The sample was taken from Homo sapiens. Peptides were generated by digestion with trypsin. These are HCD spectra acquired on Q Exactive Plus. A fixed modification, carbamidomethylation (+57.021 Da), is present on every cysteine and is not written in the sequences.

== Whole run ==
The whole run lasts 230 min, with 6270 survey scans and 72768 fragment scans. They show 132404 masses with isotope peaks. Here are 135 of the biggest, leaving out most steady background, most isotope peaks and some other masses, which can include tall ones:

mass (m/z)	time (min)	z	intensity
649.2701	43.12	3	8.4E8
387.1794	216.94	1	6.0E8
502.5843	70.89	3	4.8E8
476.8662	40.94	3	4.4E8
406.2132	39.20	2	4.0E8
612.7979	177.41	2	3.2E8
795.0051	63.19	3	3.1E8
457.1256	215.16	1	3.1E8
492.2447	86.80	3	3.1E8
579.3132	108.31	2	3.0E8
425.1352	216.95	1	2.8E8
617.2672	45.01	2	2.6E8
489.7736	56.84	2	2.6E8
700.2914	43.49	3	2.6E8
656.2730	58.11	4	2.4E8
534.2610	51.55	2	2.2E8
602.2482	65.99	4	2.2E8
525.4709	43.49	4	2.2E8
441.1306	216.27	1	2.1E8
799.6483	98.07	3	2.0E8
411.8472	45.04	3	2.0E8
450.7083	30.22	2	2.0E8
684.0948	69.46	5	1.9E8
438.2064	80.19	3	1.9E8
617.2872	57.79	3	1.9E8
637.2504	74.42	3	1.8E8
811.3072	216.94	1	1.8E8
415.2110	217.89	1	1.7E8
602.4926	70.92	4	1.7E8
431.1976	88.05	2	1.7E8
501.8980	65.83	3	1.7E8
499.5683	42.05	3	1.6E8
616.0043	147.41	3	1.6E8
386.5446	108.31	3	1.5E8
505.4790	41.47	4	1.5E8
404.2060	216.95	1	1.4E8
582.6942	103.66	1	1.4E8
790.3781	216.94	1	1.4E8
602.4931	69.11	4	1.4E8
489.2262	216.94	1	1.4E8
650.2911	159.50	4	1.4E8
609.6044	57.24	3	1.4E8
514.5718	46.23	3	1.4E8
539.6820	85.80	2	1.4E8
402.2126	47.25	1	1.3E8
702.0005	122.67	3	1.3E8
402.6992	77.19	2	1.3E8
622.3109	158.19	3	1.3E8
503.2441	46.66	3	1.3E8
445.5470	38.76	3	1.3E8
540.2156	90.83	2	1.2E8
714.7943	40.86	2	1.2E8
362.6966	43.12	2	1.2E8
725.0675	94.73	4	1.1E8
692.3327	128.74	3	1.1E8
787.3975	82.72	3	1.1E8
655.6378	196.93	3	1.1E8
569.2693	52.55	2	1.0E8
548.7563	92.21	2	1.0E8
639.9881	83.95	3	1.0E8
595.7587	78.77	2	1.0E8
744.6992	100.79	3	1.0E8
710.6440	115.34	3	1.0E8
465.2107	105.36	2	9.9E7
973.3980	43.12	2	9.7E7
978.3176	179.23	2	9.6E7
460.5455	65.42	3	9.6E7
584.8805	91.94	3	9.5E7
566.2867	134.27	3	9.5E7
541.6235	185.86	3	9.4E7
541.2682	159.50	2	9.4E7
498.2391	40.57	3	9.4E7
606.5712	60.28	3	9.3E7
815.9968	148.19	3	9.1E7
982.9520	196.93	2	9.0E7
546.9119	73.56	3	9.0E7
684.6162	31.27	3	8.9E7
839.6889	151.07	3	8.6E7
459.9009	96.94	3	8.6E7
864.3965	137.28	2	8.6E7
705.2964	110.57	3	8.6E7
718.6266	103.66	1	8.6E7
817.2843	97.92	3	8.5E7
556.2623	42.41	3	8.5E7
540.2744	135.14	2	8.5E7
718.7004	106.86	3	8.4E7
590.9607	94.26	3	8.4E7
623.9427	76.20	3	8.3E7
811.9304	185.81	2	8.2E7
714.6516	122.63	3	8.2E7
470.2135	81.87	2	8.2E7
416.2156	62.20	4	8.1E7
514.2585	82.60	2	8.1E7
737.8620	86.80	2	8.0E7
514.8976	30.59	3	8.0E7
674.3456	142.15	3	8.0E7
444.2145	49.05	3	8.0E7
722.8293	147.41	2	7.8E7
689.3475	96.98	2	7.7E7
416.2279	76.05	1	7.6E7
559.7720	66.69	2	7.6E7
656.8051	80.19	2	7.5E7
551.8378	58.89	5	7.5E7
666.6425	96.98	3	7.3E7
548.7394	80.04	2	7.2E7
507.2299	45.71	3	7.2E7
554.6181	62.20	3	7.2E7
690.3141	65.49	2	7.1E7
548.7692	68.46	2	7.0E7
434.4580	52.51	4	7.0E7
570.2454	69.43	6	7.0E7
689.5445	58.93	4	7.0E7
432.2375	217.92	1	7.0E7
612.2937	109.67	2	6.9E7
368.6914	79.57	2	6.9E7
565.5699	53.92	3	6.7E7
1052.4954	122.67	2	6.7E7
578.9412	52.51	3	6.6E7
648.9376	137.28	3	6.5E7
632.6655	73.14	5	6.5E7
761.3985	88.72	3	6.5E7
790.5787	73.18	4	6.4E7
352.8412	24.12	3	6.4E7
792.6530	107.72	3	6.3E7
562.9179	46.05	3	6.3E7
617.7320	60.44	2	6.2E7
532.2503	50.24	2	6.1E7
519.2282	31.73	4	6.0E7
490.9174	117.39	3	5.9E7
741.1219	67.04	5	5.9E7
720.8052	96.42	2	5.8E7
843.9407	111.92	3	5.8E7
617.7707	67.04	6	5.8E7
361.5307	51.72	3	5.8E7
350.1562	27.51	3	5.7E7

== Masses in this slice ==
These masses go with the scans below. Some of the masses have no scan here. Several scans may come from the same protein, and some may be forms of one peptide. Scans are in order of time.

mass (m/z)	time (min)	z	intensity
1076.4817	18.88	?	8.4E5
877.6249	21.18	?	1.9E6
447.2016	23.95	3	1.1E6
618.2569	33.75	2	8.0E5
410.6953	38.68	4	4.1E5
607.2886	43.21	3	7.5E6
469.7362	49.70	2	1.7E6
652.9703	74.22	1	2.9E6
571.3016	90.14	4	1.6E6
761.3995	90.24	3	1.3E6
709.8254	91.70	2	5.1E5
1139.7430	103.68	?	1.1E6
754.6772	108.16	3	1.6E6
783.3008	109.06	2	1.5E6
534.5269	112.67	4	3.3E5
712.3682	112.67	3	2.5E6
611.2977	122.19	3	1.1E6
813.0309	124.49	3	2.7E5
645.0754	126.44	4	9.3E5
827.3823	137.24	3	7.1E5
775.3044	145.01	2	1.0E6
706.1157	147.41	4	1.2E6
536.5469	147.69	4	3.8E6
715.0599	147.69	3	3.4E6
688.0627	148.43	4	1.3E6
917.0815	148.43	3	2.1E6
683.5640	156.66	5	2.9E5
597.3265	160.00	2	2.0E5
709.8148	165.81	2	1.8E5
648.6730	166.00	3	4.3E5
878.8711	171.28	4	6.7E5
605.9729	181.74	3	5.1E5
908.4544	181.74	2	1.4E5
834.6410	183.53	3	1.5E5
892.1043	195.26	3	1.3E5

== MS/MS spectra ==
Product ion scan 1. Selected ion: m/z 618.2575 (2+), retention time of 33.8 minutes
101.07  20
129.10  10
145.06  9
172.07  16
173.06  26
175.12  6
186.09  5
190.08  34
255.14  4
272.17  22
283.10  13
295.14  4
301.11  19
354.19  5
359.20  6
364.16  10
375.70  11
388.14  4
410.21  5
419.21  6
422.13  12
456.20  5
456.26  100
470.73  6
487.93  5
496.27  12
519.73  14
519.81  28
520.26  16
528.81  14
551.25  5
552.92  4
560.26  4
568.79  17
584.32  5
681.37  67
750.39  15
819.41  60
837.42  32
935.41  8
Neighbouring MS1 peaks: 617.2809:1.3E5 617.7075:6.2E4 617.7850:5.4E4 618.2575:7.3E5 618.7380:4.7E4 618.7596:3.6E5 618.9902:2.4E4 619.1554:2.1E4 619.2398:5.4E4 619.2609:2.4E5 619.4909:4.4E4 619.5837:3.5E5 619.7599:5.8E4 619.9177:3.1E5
Peak identities:
mz,ion
101.07,imm(Q)
145.06,a2
173.06,b2
175.12,y1
186.09,GQ internal
255.14,y2-NH3
272.17,y2
283.10,b3-H2O
301.11,b3
359.20,y3
375.70,y7-H3PO4^2
388.14,b4
419.21,y8-H3PO4^2
456.26,y4
584.32,y5
681.37,y6
750.39,y7-H3PO4
837.42,y8-H3PO4
935.41,y8
Top candidate: DGQSS[Phospho]PQPSPR
Estimated probability: 99%

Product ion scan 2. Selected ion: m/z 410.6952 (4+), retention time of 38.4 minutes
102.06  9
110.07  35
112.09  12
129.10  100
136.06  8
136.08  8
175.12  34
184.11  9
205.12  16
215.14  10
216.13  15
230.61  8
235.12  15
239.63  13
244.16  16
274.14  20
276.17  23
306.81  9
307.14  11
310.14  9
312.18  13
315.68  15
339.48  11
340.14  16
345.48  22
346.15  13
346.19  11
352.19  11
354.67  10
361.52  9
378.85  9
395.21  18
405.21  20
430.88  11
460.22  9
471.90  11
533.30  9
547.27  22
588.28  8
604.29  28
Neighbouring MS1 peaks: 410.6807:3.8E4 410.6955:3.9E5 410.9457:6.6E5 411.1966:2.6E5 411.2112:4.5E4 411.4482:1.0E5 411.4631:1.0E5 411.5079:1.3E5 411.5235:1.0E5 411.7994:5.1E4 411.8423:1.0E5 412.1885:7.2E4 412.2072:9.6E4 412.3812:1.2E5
Peak identities:
mz,ion
102.06,imm(E)
110.07,imm(H)
112.09,imm(R-NH3)
175.12,y1
205.12,y3^2
216.13,b2
239.63,y4-H3PO4^2
312.18,y2
354.67,b6^2
Top candidate: SKEPHELVGSS[Phospho]PHR
Estimated probability: 80%
Alternative assignments: SKEPHELVGS[Phospho]SPHR - 10%
The site of the modification is ambiguous.

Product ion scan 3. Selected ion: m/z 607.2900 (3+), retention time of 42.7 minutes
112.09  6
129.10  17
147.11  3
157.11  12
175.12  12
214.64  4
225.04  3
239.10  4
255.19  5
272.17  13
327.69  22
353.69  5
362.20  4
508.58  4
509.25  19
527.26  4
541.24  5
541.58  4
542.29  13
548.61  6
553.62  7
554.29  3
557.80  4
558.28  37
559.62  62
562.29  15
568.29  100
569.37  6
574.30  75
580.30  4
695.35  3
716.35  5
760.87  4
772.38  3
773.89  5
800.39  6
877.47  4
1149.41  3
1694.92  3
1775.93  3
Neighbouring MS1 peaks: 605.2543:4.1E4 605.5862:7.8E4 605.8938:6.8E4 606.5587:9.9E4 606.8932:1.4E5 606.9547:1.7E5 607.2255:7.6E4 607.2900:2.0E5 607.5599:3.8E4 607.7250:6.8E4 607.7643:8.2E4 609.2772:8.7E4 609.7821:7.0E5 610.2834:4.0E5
Peak identities: no assignments
Top candidate: no reliable match

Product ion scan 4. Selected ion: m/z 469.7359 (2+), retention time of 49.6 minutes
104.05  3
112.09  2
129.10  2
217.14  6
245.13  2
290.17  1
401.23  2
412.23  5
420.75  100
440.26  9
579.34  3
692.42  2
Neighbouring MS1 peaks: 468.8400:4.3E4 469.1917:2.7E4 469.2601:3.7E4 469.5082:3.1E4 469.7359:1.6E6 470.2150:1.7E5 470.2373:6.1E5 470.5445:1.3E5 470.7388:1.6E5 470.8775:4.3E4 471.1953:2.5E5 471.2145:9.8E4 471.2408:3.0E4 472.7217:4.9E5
Peak identities: no assignments
Top candidate: unknown

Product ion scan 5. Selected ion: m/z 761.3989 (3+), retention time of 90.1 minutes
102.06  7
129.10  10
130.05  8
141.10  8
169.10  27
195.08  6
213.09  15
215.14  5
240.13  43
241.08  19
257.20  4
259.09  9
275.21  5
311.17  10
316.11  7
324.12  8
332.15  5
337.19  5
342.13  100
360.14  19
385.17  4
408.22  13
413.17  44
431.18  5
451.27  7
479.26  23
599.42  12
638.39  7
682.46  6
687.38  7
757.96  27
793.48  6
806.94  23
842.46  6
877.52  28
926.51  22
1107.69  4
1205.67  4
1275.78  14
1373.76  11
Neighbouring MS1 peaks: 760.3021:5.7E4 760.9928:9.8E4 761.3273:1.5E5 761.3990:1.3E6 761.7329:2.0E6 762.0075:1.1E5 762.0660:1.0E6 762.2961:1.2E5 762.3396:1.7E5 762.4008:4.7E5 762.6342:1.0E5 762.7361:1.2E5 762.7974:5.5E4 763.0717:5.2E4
Peak identities:
mz,ion
102.06,a1
129.10,y1-H2O
241.08,b2-H2O
257.20,y2-H2O
259.09,b2
275.21,y2
757.96,y13^2
Top candidate: EELNNS[Phospho]LKATTQILEELKK at M+1
Estimated probability: 35%
Alternative assignments: EELNNSLKATT[Phospho]QILEELKK at M+1 - 15%; EELNNSLKAT[Phospho]TQILEELKK at M+1 - 10%
The site of the modification is ambiguous.

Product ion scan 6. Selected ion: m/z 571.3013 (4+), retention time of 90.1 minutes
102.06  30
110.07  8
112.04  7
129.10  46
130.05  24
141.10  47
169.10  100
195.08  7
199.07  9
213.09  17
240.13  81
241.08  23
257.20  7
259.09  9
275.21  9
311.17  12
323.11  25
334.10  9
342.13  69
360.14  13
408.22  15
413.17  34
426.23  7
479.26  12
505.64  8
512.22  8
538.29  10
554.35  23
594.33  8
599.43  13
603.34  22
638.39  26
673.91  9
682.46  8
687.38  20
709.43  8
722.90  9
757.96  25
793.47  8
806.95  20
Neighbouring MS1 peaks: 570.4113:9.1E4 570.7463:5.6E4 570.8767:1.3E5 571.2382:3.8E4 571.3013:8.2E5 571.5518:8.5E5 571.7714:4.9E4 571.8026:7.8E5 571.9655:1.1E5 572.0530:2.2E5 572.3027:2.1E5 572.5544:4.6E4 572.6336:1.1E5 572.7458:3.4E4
Peak identities:
mz,ion
102.06,a1
129.10,y1-H2O
241.08,b2-H2O
257.20,y2-H2O
259.09,b2
275.21,y2
505.64,y13^3
757.96,y13^2
Top candidate: EELNNS[Phospho]LKATTQILEELKK at M+1
Estimated probability: 20%
Alternative assignments: EELNNSLKATT[Phospho]QILEELKK at M+1 - 5%; EELNNSLKAT[Phospho]TQILEELKK at M+1 - 5%
The site of the modification is ambiguous.

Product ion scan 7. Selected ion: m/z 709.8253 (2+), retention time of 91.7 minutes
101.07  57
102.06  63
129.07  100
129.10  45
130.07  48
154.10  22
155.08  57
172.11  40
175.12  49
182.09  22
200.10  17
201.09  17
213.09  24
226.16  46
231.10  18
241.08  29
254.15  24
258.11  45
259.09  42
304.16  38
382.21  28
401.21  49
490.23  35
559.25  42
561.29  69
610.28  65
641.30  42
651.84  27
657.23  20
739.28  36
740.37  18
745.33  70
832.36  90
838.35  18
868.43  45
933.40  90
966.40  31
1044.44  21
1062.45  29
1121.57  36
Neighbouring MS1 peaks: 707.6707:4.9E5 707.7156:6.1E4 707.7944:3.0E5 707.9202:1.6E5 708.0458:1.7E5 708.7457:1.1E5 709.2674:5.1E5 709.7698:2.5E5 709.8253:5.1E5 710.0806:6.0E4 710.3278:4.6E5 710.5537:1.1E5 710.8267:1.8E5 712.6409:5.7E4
Peak identities:
mz,ion
101.07,a1
102.06,imm(E)
172.11,a2
175.12,y1
182.09,b2-H2O
200.10,b2
254.15,PGV internal
304.16,y2
382.21,PGVGA internal
401.21,y3
561.29,y13-H3PO4^2
610.28,y13^2
641.30,y7-H3PO4
739.28,y7
740.37,y8-H3PO4
838.35,y8
868.43,y10-H3PO4
966.40,y10
1121.57,y13-H3PO4
Top candidate: QAPGVGAVGGGS[Phospho]PER
Estimated probability: 99%

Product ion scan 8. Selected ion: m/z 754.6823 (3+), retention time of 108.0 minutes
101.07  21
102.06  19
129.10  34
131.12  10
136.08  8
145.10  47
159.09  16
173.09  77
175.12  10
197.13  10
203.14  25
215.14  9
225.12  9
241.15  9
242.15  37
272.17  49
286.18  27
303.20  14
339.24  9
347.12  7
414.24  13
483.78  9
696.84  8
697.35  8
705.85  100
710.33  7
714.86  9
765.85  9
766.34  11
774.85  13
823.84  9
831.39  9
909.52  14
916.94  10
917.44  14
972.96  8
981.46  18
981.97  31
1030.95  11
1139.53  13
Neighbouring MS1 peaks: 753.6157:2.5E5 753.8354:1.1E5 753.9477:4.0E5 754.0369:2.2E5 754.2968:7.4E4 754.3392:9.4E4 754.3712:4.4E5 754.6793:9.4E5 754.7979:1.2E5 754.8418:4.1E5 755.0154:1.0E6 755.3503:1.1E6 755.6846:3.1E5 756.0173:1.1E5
Peak identities:
mz,ion
101.07,imm(Q)
102.06,imm(E)
145.10,a2
173.09,b2
203.14,y2
286.18,b3
339.24,PLK internal
414.24,b4
916.94,b17-H3PO4^2
917.44,b17-H3PO4^2 isotope
981.46,b18-H3PO4^2
981.97,b18-H3PO4^2 isotope
Top candidate: TALQPLKHS[Phospho]DSKEDDGQEIA
Estimated probability: 45%
Alternative assignments: TALQPLKHSDS[Phospho]KEDDGQEIA - 45%
The site of the modification is ambiguous.

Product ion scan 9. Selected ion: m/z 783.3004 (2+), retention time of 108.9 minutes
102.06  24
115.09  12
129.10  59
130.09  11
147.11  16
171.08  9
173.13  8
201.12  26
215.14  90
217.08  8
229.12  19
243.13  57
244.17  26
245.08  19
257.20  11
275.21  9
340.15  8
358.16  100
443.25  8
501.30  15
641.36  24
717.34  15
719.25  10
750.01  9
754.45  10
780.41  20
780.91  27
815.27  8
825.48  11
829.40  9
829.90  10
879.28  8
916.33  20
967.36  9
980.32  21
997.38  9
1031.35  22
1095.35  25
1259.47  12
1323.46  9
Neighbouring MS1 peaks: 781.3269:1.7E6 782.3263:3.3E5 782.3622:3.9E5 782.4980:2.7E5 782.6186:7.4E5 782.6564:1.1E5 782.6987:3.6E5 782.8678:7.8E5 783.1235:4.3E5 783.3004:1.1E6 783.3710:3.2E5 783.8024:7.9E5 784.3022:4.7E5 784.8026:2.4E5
Peak identities:
mz,ion
102.06,imm(E)
129.10,y1-H2O
130.09,y1-NH3
147.11,y1
201.12,DL-CO internal
215.14,a2
217.08,DT internal
229.12,DL internal
243.13,b2
244.17,y2
245.08,ED internal
340.15,b3-H2O
358.16,b3
719.25,y5
879.28,y6
916.33,y7-CH4SO
980.32,y7
997.38,y8-H3PO4
1031.35,y8-CH4SO
1095.35,y8
1259.47,y10-CH4SO
1323.46,y10
Top candidate: LEDLDTCM[Oxidation]M[Oxidation]T[Phospho]PK
Estimated probability: 99%

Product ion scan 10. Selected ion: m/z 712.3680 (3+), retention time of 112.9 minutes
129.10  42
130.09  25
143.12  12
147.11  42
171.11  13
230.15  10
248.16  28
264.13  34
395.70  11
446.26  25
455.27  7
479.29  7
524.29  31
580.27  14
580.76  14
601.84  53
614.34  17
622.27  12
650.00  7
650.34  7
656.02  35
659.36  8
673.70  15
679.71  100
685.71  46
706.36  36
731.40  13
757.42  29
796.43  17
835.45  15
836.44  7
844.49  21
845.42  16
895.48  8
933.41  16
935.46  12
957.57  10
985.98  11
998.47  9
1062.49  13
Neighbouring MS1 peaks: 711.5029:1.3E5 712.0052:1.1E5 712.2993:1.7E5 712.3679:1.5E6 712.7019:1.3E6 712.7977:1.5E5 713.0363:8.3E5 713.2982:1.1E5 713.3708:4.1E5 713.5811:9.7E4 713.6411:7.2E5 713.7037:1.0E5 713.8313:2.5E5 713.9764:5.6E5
Peak identities:
mz,ion
129.10,y1-H2O
130.09,y1-NH3
143.12,a2
147.11,y1
171.11,b2
230.15,y2-H2O
248.16,y2
446.26,y4
455.27,b4
479.29,y8^2
524.29,b5-H3PO4
580.76,b11-H2O^2
601.84,y11^2
622.27,b5
659.36,y12^2
679.71,prec-H3PO4^3
706.36,prec-H2O^3
731.40,y6
757.42,y14^2
796.43,b15-H3PO4^2
835.45,b8-H3PO4
844.49,y7
845.42,b15^2
895.48,b17-H3PO4^2
933.41,b8
935.46,b17-H2O^2
957.57,y8
985.98,b18-H2O^2
Top candidate: VAQRS[Phospho]PVDSGTILREPTTK
Estimated probability: 99%

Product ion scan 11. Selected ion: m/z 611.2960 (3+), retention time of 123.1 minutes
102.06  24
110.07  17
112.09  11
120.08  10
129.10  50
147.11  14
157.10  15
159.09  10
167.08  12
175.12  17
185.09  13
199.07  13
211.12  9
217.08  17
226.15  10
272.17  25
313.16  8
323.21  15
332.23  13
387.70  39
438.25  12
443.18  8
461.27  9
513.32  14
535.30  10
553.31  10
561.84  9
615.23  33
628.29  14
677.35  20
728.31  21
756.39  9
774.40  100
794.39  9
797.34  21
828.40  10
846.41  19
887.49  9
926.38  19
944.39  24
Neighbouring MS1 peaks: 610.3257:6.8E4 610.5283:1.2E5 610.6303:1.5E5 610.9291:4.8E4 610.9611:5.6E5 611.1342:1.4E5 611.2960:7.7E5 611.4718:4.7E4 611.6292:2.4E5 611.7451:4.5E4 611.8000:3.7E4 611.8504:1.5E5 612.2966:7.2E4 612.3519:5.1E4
Peak identities:
mz,ion
102.06,imm(E)
112.09,imm(R-NH3)
120.08,imm(F)
129.10,y1-H2O
147.11,y1
157.10,PS-CO internal
167.08,PS-H2O internal
185.09,PS internal
199.07,SE-H2O internal
217.08,SE internal
313.16,b3-H3PO4
332.23,y3
387.70,y7^2
443.18,PSEE internal
461.27,y4
615.23,b5
628.29,PSEEGK internal
677.35,y6
728.31,b6
756.39,y7-H2O
774.40,y7
797.34,b7-H2O
846.41,b8-H3PO4
926.38,b8-H2O
944.39,b8
Top candidate: RSS[Phospho]GFISELPSEEGKK at M+1
Estimated probability: 55%
Alternative assignments: RS[Phospho]SGFISELPSEEGKK at M+1 - 45%
The site of the modification is ambiguous.

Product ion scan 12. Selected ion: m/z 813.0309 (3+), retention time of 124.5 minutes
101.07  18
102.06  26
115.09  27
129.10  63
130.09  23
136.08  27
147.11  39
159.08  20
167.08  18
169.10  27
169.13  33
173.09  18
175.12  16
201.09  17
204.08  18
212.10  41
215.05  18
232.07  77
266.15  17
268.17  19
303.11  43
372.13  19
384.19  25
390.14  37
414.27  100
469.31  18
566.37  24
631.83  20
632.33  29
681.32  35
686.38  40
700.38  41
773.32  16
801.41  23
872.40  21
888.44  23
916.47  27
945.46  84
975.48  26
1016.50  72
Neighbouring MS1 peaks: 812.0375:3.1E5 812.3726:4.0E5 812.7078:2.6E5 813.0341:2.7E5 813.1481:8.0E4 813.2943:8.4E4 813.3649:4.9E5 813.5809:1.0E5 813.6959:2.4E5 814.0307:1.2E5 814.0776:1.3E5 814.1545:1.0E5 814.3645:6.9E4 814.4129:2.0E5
Peak identities:
mz,ion
101.07,imm(Q)
102.06,imm(E)
129.10,y1-H2O
130.09,y1-NH3
147.11,y1
159.08,AS internal
169.10,PA internal
204.08,a2
232.07,b2
268.17,PVA internal
303.11,b3
372.13,b4-H2O
384.19,PSAQ internal
390.14,b4
414.27,y4
686.38,y7
773.32,b8
801.41,y8
872.40,b9
888.44,y9
945.46,y10
975.48,y21-H3PO4^2
1016.50,y11
Top candidate: ACASPSAQVEGS[Phospho]PVAGSDGSQPAVK
Estimated probability: 99%

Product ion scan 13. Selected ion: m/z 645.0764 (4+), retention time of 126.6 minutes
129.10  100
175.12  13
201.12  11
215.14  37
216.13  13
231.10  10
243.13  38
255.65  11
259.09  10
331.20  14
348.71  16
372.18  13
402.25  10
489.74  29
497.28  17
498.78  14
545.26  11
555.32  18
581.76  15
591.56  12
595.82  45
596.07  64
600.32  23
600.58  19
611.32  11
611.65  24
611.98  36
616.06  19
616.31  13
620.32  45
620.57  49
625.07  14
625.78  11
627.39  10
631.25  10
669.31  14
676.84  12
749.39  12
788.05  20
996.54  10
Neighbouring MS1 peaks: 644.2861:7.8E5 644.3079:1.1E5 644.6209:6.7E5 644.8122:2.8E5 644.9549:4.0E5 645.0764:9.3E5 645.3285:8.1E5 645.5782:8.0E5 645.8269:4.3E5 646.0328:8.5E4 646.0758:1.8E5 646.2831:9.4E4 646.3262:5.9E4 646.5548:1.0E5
Peak identities:
mz,ion
175.12,y1
216.13,b2
348.71,y7-H3PO4^2
402.25,y4
489.74,y9^2
498.78,b9^2
545.26,y10-H2O^2
555.32,b10^2
620.32,y12-H3PO4^2
627.39,y6
669.31,y12^2
788.05,y21^3
996.54,b9
Top candidate: SKSERPPTILMTEEPSS[Phospho]PKGAVR
Estimated probability: 85%

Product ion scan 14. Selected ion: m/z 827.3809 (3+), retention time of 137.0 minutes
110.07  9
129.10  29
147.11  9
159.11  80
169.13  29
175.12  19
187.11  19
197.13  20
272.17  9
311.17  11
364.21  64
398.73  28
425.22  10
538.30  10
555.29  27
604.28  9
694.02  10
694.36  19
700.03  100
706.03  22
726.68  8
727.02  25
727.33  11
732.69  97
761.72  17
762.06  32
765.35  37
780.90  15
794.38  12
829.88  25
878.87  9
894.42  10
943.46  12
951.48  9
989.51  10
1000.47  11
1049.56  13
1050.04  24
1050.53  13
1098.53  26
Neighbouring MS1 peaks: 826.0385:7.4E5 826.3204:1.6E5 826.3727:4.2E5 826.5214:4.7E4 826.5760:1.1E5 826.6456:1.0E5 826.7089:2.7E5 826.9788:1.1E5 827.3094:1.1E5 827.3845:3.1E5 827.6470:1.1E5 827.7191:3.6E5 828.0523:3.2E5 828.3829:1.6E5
Peak identities:
mz,ion
159.11,a2
175.12,y1
187.11,b2
311.17,PVN internal
364.21,y6^2
398.73,y7-H3PO4^2
425.22,PVNN internal
538.30,PVNNL internal
555.29,y10-H3PO4^2
604.28,y10^2
765.35,y19^3
829.88,y14-H3PO4^2
878.87,y14^2
894.42,y7
943.46,y16-H3PO4^2
1000.47,y17-H3PO4^2
1098.53,y19-H3PO4^2
Top candidate: SVPVNNLPERS[Phospho]PTDS[Phospho]PREGLR
Estimated probability: 90%

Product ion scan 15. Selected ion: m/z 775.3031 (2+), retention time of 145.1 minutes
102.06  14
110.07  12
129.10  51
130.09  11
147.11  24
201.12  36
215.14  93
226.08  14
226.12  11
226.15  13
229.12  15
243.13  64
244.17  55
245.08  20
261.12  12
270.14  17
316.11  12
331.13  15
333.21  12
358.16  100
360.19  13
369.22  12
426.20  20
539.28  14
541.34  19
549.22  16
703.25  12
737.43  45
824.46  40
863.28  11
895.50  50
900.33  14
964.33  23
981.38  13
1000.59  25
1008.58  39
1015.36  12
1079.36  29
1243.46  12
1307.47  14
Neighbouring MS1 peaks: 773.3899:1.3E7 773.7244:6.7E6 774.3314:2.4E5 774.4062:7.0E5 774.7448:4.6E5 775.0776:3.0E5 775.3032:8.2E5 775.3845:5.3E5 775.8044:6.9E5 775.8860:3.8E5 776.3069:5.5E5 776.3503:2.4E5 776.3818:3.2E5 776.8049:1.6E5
Compared with scan 9, the neutral mass is about 15.99 Da lighter. Shared peaks include that scan's b2, b3, y1 and y2. Shifted by that mass: scan 9's y5 to 703.25, y6 to 863.28, y7 to 964.33, y8 to 1079.36, y10 to 1307.47.
Peak identities:
mz,ion
102.06,imm(E)
129.10,y1-H2O
130.09,y1-NH3
147.11,y1
201.12,DL-CO internal
215.14,a2
226.15,y2-H2O
229.12,DL internal
243.13,b2
244.17,y2
245.08,ED internal
358.16,b3
703.25,y5
863.28,y6
900.33,y7-CH4SO
964.33,y7
981.38,y8-H3PO4
1015.36,y8-CH4SO
1079.36,y8
1307.47,y10
Top candidate: LEDLDTCM[Oxidation]MT[Phospho]PK
Estimated probability: 55%
Alternative assignments: LEDLDTCMM[Oxidation]T[Phospho]PK - 45%
The site of the modification is ambiguous.

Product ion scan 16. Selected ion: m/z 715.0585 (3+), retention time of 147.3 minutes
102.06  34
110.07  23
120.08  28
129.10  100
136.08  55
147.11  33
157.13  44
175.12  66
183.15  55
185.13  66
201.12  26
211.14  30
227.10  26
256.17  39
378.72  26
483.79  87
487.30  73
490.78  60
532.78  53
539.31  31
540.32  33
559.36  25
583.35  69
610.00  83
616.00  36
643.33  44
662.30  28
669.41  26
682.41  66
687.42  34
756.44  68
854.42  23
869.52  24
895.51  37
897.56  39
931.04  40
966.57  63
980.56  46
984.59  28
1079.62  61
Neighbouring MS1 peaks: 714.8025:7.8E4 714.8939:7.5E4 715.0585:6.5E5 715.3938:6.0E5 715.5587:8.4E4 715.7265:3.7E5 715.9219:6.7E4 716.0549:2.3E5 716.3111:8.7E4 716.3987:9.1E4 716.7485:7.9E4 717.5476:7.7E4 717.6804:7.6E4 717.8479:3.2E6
Peak identities:
mz,ion
157.13,a2
175.12,y1
183.15,PL-CO internal
185.13,b2
201.12,LS internal
211.14,PL internal
256.17,b3
378.72,y7-H3PO4^2
483.79,y9-H3PO4^2
487.30,y4
490.78,b9^2
532.78,y9^2
540.32,b10^2
669.41,y6-H3PO4
682.41,prec-H3PO4^3
756.44,y7-H3PO4
854.42,y7
869.52,y8-H3PO4
895.51,y16-H3PO4^2
931.04,y17-H3PO4^2
966.57,y9-H3PO4
980.56,b9
1079.62,b10
Top candidate: LAALKRPDDVPLSLS[Phospho]PSKR
Estimated probability: 90%
Alternative assignments: LAALKRPDDVPLS[Phospho]LSPSKR - 5%
The site of the modification is ambiguous.

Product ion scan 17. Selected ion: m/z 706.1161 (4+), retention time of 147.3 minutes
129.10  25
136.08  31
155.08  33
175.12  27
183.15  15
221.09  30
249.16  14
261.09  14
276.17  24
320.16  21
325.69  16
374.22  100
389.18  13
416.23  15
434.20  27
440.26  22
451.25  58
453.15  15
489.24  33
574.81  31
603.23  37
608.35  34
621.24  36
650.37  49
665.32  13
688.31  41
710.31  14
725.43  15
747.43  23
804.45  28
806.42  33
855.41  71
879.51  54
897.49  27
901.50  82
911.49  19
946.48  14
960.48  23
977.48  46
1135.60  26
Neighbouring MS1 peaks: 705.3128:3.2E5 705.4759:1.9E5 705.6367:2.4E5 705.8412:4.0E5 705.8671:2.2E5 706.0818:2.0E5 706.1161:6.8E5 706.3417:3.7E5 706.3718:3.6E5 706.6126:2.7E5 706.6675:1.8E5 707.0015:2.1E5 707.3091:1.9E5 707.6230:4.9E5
Peak identities:
mz,ion
155.08,GP internal
175.12,y1
325.69,y6^2
374.22,y7^2
451.25,y9^2
650.37,y6
747.43,y7
804.45,y8
806.42,b17-H3PO4^2
855.41,b17^2
901.50,y9
911.49,b19-H3PO4^2
960.48,b19^2
1135.60,b12-H3PO4
Top candidate: DS[Phospho]GVVGARPRASPPPQGPLPGPPGALHR at M+1
Estimated probability: 65%
Alternative assignments: DSGVVGARPRAS[Phospho]PPPQGPLPGPPGALHR at M+1 - 25%
The site of the modification is ambiguous.

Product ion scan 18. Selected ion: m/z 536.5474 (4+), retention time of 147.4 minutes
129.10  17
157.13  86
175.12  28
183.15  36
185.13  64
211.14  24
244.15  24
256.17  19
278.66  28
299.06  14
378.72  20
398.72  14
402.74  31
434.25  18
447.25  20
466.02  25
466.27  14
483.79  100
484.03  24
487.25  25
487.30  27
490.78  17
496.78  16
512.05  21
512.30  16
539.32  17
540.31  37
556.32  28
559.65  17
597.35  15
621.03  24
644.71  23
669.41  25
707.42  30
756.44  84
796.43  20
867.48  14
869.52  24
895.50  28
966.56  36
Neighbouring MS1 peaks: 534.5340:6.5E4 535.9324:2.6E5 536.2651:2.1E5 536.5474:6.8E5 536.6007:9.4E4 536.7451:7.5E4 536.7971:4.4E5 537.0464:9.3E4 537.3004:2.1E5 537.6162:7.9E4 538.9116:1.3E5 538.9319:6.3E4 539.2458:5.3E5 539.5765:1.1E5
Same neutral mass as scan 16, in a different charge state and at about the same time. Shared peaks include that scan's b2, b3, b9^2, b10^2, y1 and y4.
Peak identities:
mz,ion
157.13,a2
175.12,y1
183.15,PL-CO internal
185.13,b2
211.14,PL internal
244.15,y4^2
256.17,b3
278.66,y5-H3PO4^2
378.72,y7-H3PO4^2
483.79,y9-H3PO4^2
487.30,y4
490.78,b9^2
512.05,prec-H3PO4^4
512.30,prec-H3PO4^4 isotope
540.31,b10^2
556.32,y5-H3PO4
669.41,y6-H3PO4
756.44,y7-H3PO4
869.52,y8-H3PO4
Top candidate: LAALKRPDDVPLSLS[Phospho]PSKR
Estimated probability: 99%

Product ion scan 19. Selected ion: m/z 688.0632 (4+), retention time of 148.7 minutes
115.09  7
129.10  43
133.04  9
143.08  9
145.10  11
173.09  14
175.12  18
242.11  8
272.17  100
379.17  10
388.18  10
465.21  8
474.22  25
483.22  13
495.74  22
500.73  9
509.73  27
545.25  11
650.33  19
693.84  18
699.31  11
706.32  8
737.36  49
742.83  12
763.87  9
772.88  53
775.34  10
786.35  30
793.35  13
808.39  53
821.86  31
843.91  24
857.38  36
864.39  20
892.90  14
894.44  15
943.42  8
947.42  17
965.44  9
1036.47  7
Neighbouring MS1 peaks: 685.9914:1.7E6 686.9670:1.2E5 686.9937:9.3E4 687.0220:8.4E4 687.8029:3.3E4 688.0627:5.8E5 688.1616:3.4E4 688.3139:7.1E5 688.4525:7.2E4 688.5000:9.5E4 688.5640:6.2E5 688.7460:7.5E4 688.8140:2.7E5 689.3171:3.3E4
Peak identities:
mz,ion
115.09,AA-CO internal
133.04,imm(C(cam))
143.08,AA internal
145.10,AT-CO internal
173.09,AT internal
175.12,y1
272.17,y2
388.18,b8-H2O^2
474.22,b10-H2O^2
483.22,b10^2
509.73,b11-H2O^2
545.25,b12-H2O^2
650.33,y11-H3PO4^2
693.84,y12-H3PO4^2
699.31,y11^2
706.32,b7
737.36,y13-H3PO4^2
742.83,y12^2
772.88,y14-H3PO4^2
775.34,b8-H2O
786.35,y13^2
793.35,b8
808.39,y15-H3PO4^2
821.86,y14^2
843.91,y16-H3PO4^2
857.38,y15^2
864.39,b9
892.90,y16^2
894.44,y17-H3PO4^2
943.42,y17^2
947.42,b10-H2O
965.44,b10
1036.47,b11
Top candidate: KASATCSSATAAASSGLEEWTSRS[Phospho]PR
Estimated probability: 85%

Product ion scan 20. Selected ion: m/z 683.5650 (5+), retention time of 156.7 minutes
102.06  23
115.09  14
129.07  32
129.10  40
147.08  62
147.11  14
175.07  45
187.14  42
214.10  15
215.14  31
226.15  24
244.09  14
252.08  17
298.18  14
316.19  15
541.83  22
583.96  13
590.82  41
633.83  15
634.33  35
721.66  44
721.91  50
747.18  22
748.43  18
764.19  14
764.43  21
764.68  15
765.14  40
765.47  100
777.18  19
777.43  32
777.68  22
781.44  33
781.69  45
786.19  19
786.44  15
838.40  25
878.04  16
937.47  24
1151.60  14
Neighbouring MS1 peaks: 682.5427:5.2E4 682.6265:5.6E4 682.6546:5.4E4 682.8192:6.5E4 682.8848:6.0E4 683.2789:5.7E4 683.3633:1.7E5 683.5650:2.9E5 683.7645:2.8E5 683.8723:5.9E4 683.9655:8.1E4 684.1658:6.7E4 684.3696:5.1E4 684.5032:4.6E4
Peak identities: no assignments
Top candidate: none found

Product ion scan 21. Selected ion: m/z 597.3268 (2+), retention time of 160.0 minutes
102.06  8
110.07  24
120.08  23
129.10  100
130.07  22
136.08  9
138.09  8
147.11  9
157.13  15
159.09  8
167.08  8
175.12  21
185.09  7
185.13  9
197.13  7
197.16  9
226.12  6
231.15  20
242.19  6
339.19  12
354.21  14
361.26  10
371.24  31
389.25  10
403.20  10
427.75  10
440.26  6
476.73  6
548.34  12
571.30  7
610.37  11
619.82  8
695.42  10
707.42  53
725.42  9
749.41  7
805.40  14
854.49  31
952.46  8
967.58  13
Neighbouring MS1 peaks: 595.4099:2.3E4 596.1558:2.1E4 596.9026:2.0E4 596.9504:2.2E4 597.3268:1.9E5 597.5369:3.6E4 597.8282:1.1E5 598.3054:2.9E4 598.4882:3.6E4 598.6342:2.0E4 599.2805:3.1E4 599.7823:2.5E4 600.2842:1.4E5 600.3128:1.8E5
Peak identities:
mz,ion
120.08,imm(F)
175.12,y1
197.13,PV internal
242.19,b2
354.21,y3-NH3
361.26,a3
371.24,y3
389.25,b3
403.20,y7^2
427.75,y8-H3PO4^2
440.26,y4-H3PO4
476.73,y8^2
548.34,prec-H3PO4^2
610.37,y6-H3PO4
707.42,y7-H3PO4
725.42,b7-H3PO4
805.40,y7
854.49,y8-H3PO4
952.46,y8
967.58,y9-H3PO4
Top candidate: KIFPGLS[Phospho]PVR
Estimated probability: 99%

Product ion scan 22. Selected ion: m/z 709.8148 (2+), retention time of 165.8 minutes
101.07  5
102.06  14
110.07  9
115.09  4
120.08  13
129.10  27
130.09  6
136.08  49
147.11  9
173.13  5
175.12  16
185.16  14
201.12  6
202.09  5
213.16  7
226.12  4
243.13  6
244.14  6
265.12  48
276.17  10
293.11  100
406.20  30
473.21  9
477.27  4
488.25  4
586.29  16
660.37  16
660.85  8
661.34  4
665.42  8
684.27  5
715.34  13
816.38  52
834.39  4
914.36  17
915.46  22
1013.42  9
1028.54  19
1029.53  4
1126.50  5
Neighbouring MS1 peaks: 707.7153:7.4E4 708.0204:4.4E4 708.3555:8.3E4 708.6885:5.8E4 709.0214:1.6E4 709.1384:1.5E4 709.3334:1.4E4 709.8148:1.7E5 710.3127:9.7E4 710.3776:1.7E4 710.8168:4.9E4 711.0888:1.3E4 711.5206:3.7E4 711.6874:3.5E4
Peak identities:
mz,ion
102.06,imm(E)
136.08,imm(Y)
173.13,VT-CO internal
175.12,y1
185.16,LV-CO internal
201.12,VT internal
213.16,LV internal
243.13,EL internal
244.14,y2-H3PO4
265.12,a2
293.11,b2
406.20,b3
473.21,y4-H3PO4
586.29,y5-H3PO4
684.27,y5
715.34,y6-H3PO4
816.38,y7-H3PO4
914.36,y7
915.46,y8-H3PO4
1013.42,y8
1028.54,y9-H3PO4
1126.50,y9
Top candidate: YELVTELNDS[Phospho]R
Estimated probability: 99%

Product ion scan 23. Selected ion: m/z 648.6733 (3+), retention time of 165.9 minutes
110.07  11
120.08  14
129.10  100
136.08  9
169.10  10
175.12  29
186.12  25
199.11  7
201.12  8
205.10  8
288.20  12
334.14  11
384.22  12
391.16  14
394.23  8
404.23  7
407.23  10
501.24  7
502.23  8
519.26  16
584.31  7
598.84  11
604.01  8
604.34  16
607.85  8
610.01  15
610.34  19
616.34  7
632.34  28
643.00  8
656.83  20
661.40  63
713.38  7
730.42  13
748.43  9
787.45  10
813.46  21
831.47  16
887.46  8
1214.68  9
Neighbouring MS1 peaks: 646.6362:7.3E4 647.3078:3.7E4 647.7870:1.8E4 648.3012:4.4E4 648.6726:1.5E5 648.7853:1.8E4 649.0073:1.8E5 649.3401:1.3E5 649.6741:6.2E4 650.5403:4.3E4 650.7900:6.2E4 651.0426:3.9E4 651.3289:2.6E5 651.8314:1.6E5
Peak identities:
mz,ion
120.08,imm(F)
136.08,imm(Y)
169.10,b2-NH3
175.12,y1
186.12,b2
199.11,PT internal
205.10,GF internal
288.20,y2
334.14,FAD internal
384.22,PTGK internal
391.16,GFAD internal
404.23,b4
501.24,b5-H2O
502.23,b5-NH3
519.26,b5
604.34,a6
607.85,y11-H3PO4^2
632.34,b6
643.00,prec-NH3^3
656.83,y11^2
661.40,y5
713.38,y12^2
730.42,y6-H3PO4
831.47,y7-H3PO4
887.46,b9
1214.68,y11-H3PO4
Top candidate: KGFADIPTGKTS[Phospho]PYILR
Estimated probability: 90%
Alternative assignments: KGFADIPTGKT[Phospho]SPYILR - 10%
The site of the modification is ambiguous.

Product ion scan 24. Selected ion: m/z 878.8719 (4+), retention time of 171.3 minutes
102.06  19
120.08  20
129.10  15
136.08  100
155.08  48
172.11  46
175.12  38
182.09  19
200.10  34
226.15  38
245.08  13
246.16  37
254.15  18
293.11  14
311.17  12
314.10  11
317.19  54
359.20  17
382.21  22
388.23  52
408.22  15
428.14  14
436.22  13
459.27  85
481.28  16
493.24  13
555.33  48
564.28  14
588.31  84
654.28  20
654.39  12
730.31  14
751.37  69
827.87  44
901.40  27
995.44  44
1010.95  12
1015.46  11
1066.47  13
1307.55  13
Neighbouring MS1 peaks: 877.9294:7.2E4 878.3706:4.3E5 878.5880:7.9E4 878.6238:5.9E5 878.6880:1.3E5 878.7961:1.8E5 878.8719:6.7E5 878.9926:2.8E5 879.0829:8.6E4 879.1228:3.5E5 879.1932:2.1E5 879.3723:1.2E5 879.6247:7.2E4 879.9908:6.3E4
Peak identities:
mz,ion
102.06,imm(E)
136.08,imm(Y)
155.08,PG internal
172.11,a2
175.12,y1
182.09,b2-H2O
200.10,b2
245.08,ED internal
246.16,y2
254.15,PGV internal
293.11,EY internal
311.17,PGVG internal
317.19,y3
382.21,PGVGA internal
388.23,y4
436.22,b5-NH3
459.27,y5
481.28,PGVGAV internal
493.24,b6-NH3
564.28,b7-NH3
588.31,y6
654.28,y12-H3PO4^2
751.37,y7
995.44,y9
1307.55,y12-H3PO4
Top candidate: QAPGVGAVGGGS[Phospho]PEREEVGAGYNS[Phospho]EDEYEAAAAR at M+2
Estimated probability: 85%

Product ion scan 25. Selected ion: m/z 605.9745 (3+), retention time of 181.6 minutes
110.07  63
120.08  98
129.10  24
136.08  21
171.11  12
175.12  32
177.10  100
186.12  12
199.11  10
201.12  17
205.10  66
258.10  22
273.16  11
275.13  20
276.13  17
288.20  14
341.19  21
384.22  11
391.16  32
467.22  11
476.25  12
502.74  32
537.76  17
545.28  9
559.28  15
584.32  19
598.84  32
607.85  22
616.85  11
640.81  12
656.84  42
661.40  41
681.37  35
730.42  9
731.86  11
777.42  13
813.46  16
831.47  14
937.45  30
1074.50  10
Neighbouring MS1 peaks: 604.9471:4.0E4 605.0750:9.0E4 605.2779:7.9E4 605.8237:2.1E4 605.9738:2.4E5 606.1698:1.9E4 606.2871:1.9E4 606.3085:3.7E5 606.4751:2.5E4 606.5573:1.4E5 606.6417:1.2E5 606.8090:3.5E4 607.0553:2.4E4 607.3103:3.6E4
Compared with scan 23, this peptide measures about 128.10 Da lighter. Recurring here: that scan's y1, y2, y5 and y11^2. Shifted by that mass: that scan's b4 to 276.13 (b3 here), b5 to 391.16 (b4 here).
Peak identities:
mz,ion
120.08,imm(F)
136.08,imm(Y)
171.11,PT-CO internal
175.12,y1
177.10,a2
186.12,GK internal
199.11,PT internal
205.10,b2
276.13,b3
288.20,y2
384.22,PTGK internal
391.16,b4
607.85,y11-H3PO4^2
656.84,y11^2
661.40,y5
730.42,y6-H3PO4
831.47,y7-H3PO4
Top candidate: GFADIPTGKTS[Phospho]PYILR
Estimated probability: 95%

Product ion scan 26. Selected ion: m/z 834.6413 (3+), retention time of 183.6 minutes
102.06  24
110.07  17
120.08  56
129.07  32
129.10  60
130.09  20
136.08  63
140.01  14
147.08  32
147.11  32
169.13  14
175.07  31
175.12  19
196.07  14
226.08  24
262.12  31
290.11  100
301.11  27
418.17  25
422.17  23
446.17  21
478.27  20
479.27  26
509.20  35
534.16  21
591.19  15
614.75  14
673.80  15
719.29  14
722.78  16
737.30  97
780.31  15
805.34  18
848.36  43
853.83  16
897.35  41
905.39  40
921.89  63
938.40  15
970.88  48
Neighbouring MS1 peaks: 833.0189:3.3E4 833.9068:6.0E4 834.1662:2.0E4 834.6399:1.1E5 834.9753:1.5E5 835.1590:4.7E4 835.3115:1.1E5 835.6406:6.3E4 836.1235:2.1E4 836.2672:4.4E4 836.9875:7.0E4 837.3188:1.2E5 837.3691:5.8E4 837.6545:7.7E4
Peak identities:
mz,ion
120.08,imm(F)
129.10,y1-H2O
130.09,y1-NH3
136.08,imm(Y)
147.08,a2
147.11,y1
175.07,b2
301.11,b4-H3PO4
422.17,y3
509.20,y4
591.19,PMSCD internal
614.75,y10^2
673.80,y12-H3PO4^2
719.29,y6-H2O
722.78,y12^2
737.30,y6
780.31,y13^2
848.36,y15-H3PO4^2
853.83,y14^2
897.35,y15^2
905.39,y8
921.89,y16-H3PO4^2
970.88,y16^2
Top candidate: SSS[Phospho]GYFSFDTDRS[Phospho]PAPMSCDK
Estimated probability: 70%
Alternative assignments: SS[Phospho]SGYFSFDTDRS[Phospho]PAPMSCDK - 10%; SSS[Phospho]GYFSFDT[Phospho]DRSPAPMSCDK - 10%; S[Phospho]SSGYFSFDTDRS[Phospho]PAPMSCDK - 5%
The site of the modification is ambiguous.

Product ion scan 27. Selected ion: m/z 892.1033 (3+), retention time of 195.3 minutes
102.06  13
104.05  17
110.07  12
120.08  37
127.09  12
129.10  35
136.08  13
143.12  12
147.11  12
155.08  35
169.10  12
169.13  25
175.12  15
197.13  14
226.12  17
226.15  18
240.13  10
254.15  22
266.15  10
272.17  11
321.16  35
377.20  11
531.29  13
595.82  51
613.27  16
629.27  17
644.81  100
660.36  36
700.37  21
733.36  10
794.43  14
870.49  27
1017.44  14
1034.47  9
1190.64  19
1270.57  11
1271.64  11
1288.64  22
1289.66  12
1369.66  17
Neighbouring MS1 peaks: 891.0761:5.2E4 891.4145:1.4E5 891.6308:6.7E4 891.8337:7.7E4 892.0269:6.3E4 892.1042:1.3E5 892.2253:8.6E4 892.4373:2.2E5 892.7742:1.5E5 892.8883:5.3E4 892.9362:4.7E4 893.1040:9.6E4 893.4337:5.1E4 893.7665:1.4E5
Peak identities:
mz,ion
102.06,imm(E)
127.09,GP-CO internal
129.10,y1-H2O
147.11,y1
155.08,GP internal
169.13,PV-CO internal
197.13,PV internal
254.15,GPV internal
377.20,y3
595.82,y12-H3PO4^2
613.27,b6-H3PO4
629.27,PGPS[Phospho]PI internal
644.81,y12^2
660.36,y6
733.36,b14-H2O^2
870.49,y8
1017.44,b9-NH3
1034.47,b9
1190.64,y12-H3PO4
1270.57,b12-NH3
1369.66,b13-NH3
Top candidate: QDSRGS[Phospho]PLLGPVVPGPS[Phospho]PIPSVTEK
Estimated probability: 75%
Alternative assignments: QDS[Phospho]RGSPLLGPVVPGPS[Phospho]PIPSVTEK - 15%
The site of the modification is ambiguous.

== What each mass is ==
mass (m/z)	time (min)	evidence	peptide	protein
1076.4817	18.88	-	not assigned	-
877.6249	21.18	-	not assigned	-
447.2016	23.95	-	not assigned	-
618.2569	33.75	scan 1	DGQSS[Phospho]PQPSPR	CARMIL1
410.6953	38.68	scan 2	SKEPHELVGSS[Phospho]PHR (site uncertain)	GON4L
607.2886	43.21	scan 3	not assigned	-
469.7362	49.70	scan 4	not assigned	-
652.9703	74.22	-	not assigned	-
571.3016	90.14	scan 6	EELNNS[Phospho]LKATTQILEELKK at M+1 (only a guess)	CENPF, if the peptide is right
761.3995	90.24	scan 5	EELNNS[Phospho]LKATTQILEELKK at M+1 (only a guess)	CENPF, if the peptide is right
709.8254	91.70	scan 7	QAPGVGAVGGGS[Phospho]PER	OTUD5
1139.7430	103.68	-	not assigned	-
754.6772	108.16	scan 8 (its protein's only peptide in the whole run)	TALQPLKHS[Phospho]DSKEDDGQEIA (site uncertain)	CD276 (rests on one peptide)
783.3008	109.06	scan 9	LEDLDTCM[Oxidation]M[Oxidation]T[Phospho]PK	CARMIL1
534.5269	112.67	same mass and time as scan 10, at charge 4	VAQRS[Phospho]PVDSGTILREPTTK	CENPF
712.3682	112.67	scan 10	VAQRS[Phospho]PVDSGTILREPTTK	CENPF
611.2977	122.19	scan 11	RSS[Phospho]GFISELPSEEGKK at M+1 (site uncertain)	CARMIL1
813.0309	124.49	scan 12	ACASPSAQVEGS[Phospho]PVAGSDGSQPAVK	LRWD1
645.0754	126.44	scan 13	SKSERPPTILMTEEPSS[Phospho]PKGAVR	CARMIL1
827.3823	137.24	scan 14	SVPVNNLPERS[Phospho]PTDS[Phospho]PREGLR	CENPF
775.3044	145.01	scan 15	LEDLDTCM[Oxidation]MT[Phospho]PK (site uncertain)	CARMIL1
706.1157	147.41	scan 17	DS[Phospho]GVVGARPRASPPPQGPLPGPPGALHR at M+1 (site uncertain)	OTUD5
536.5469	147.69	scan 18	LAALKRPDDVPLSLS[Phospho]PSKR	LRWD1
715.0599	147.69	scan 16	LAALKRPDDVPLSLS[Phospho]PSKR (site uncertain)	LRWD1
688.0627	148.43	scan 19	KASATCSSATAAASSGLEEWTSRS[Phospho]PR	OTUD5
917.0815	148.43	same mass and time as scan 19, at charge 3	KASATCSSATAAASSGLEEWTSRS[Phospho]PR	OTUD5
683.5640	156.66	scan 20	not assigned	-
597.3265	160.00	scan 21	KIFPGLS[Phospho]PVR	CARMIL1
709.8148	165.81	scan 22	YELVTELNDS[Phospho]R	CENPF
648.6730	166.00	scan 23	KGFADIPTGKTS[Phospho]PYILR (site uncertain)	CENPF
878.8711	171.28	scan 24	QAPGVGAVGGGS[Phospho]PEREEVGAGYNS[Phospho]EDEYEAAAAR at M+2	OTUD5
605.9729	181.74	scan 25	GFADIPTGKTS[Phospho]PYILR	CENPF
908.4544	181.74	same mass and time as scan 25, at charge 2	GFADIPTGKTS[Phospho]PYILR	CENPF
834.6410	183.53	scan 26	SSS[Phospho]GYFSFDTDRS[Phospho]PAPMSCDK (site uncertain)	BCL2L11
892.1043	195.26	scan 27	QDSRGS[Phospho]PLLGPVVPGPS[Phospho]PIPSVTEK (site uncertain)	CENPF

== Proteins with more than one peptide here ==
- Scans 1, 9, 11, 13, 15 and 21: 5 peptides of F-actin-uncapping protein LRRC16A (CARMIL1, Q5VZK9). These scans cover residues 116-125, 907-918, 966-981, 1078-1100 and 1311-1321 of its 1371 residues.
- Scans 7, 17, 19 and 24: 4 peptides of OTU domain-containing protein 5 (OTUD5, Q96G74). These scans cover residues 53-80, 154-187 and 429-454 of its 571 residues.
- Scans 10, 14, 22, 23, 25 and 27: 6 peptides of Centromere protein F (CENPF, P49454). These scans cover residues 1315-1325, 2895-2919, 2987-3003 and 3050-3089 of its 3114 residues. Scans 5 and 6 may belong here too.
- Scans 12, 16 and 18: 2 peptides of Leucine-rich repeat and WD repeat-containing protein 1 (LRWD1, Q9UFC0). These scans cover residues 229-272 of its 647 residues.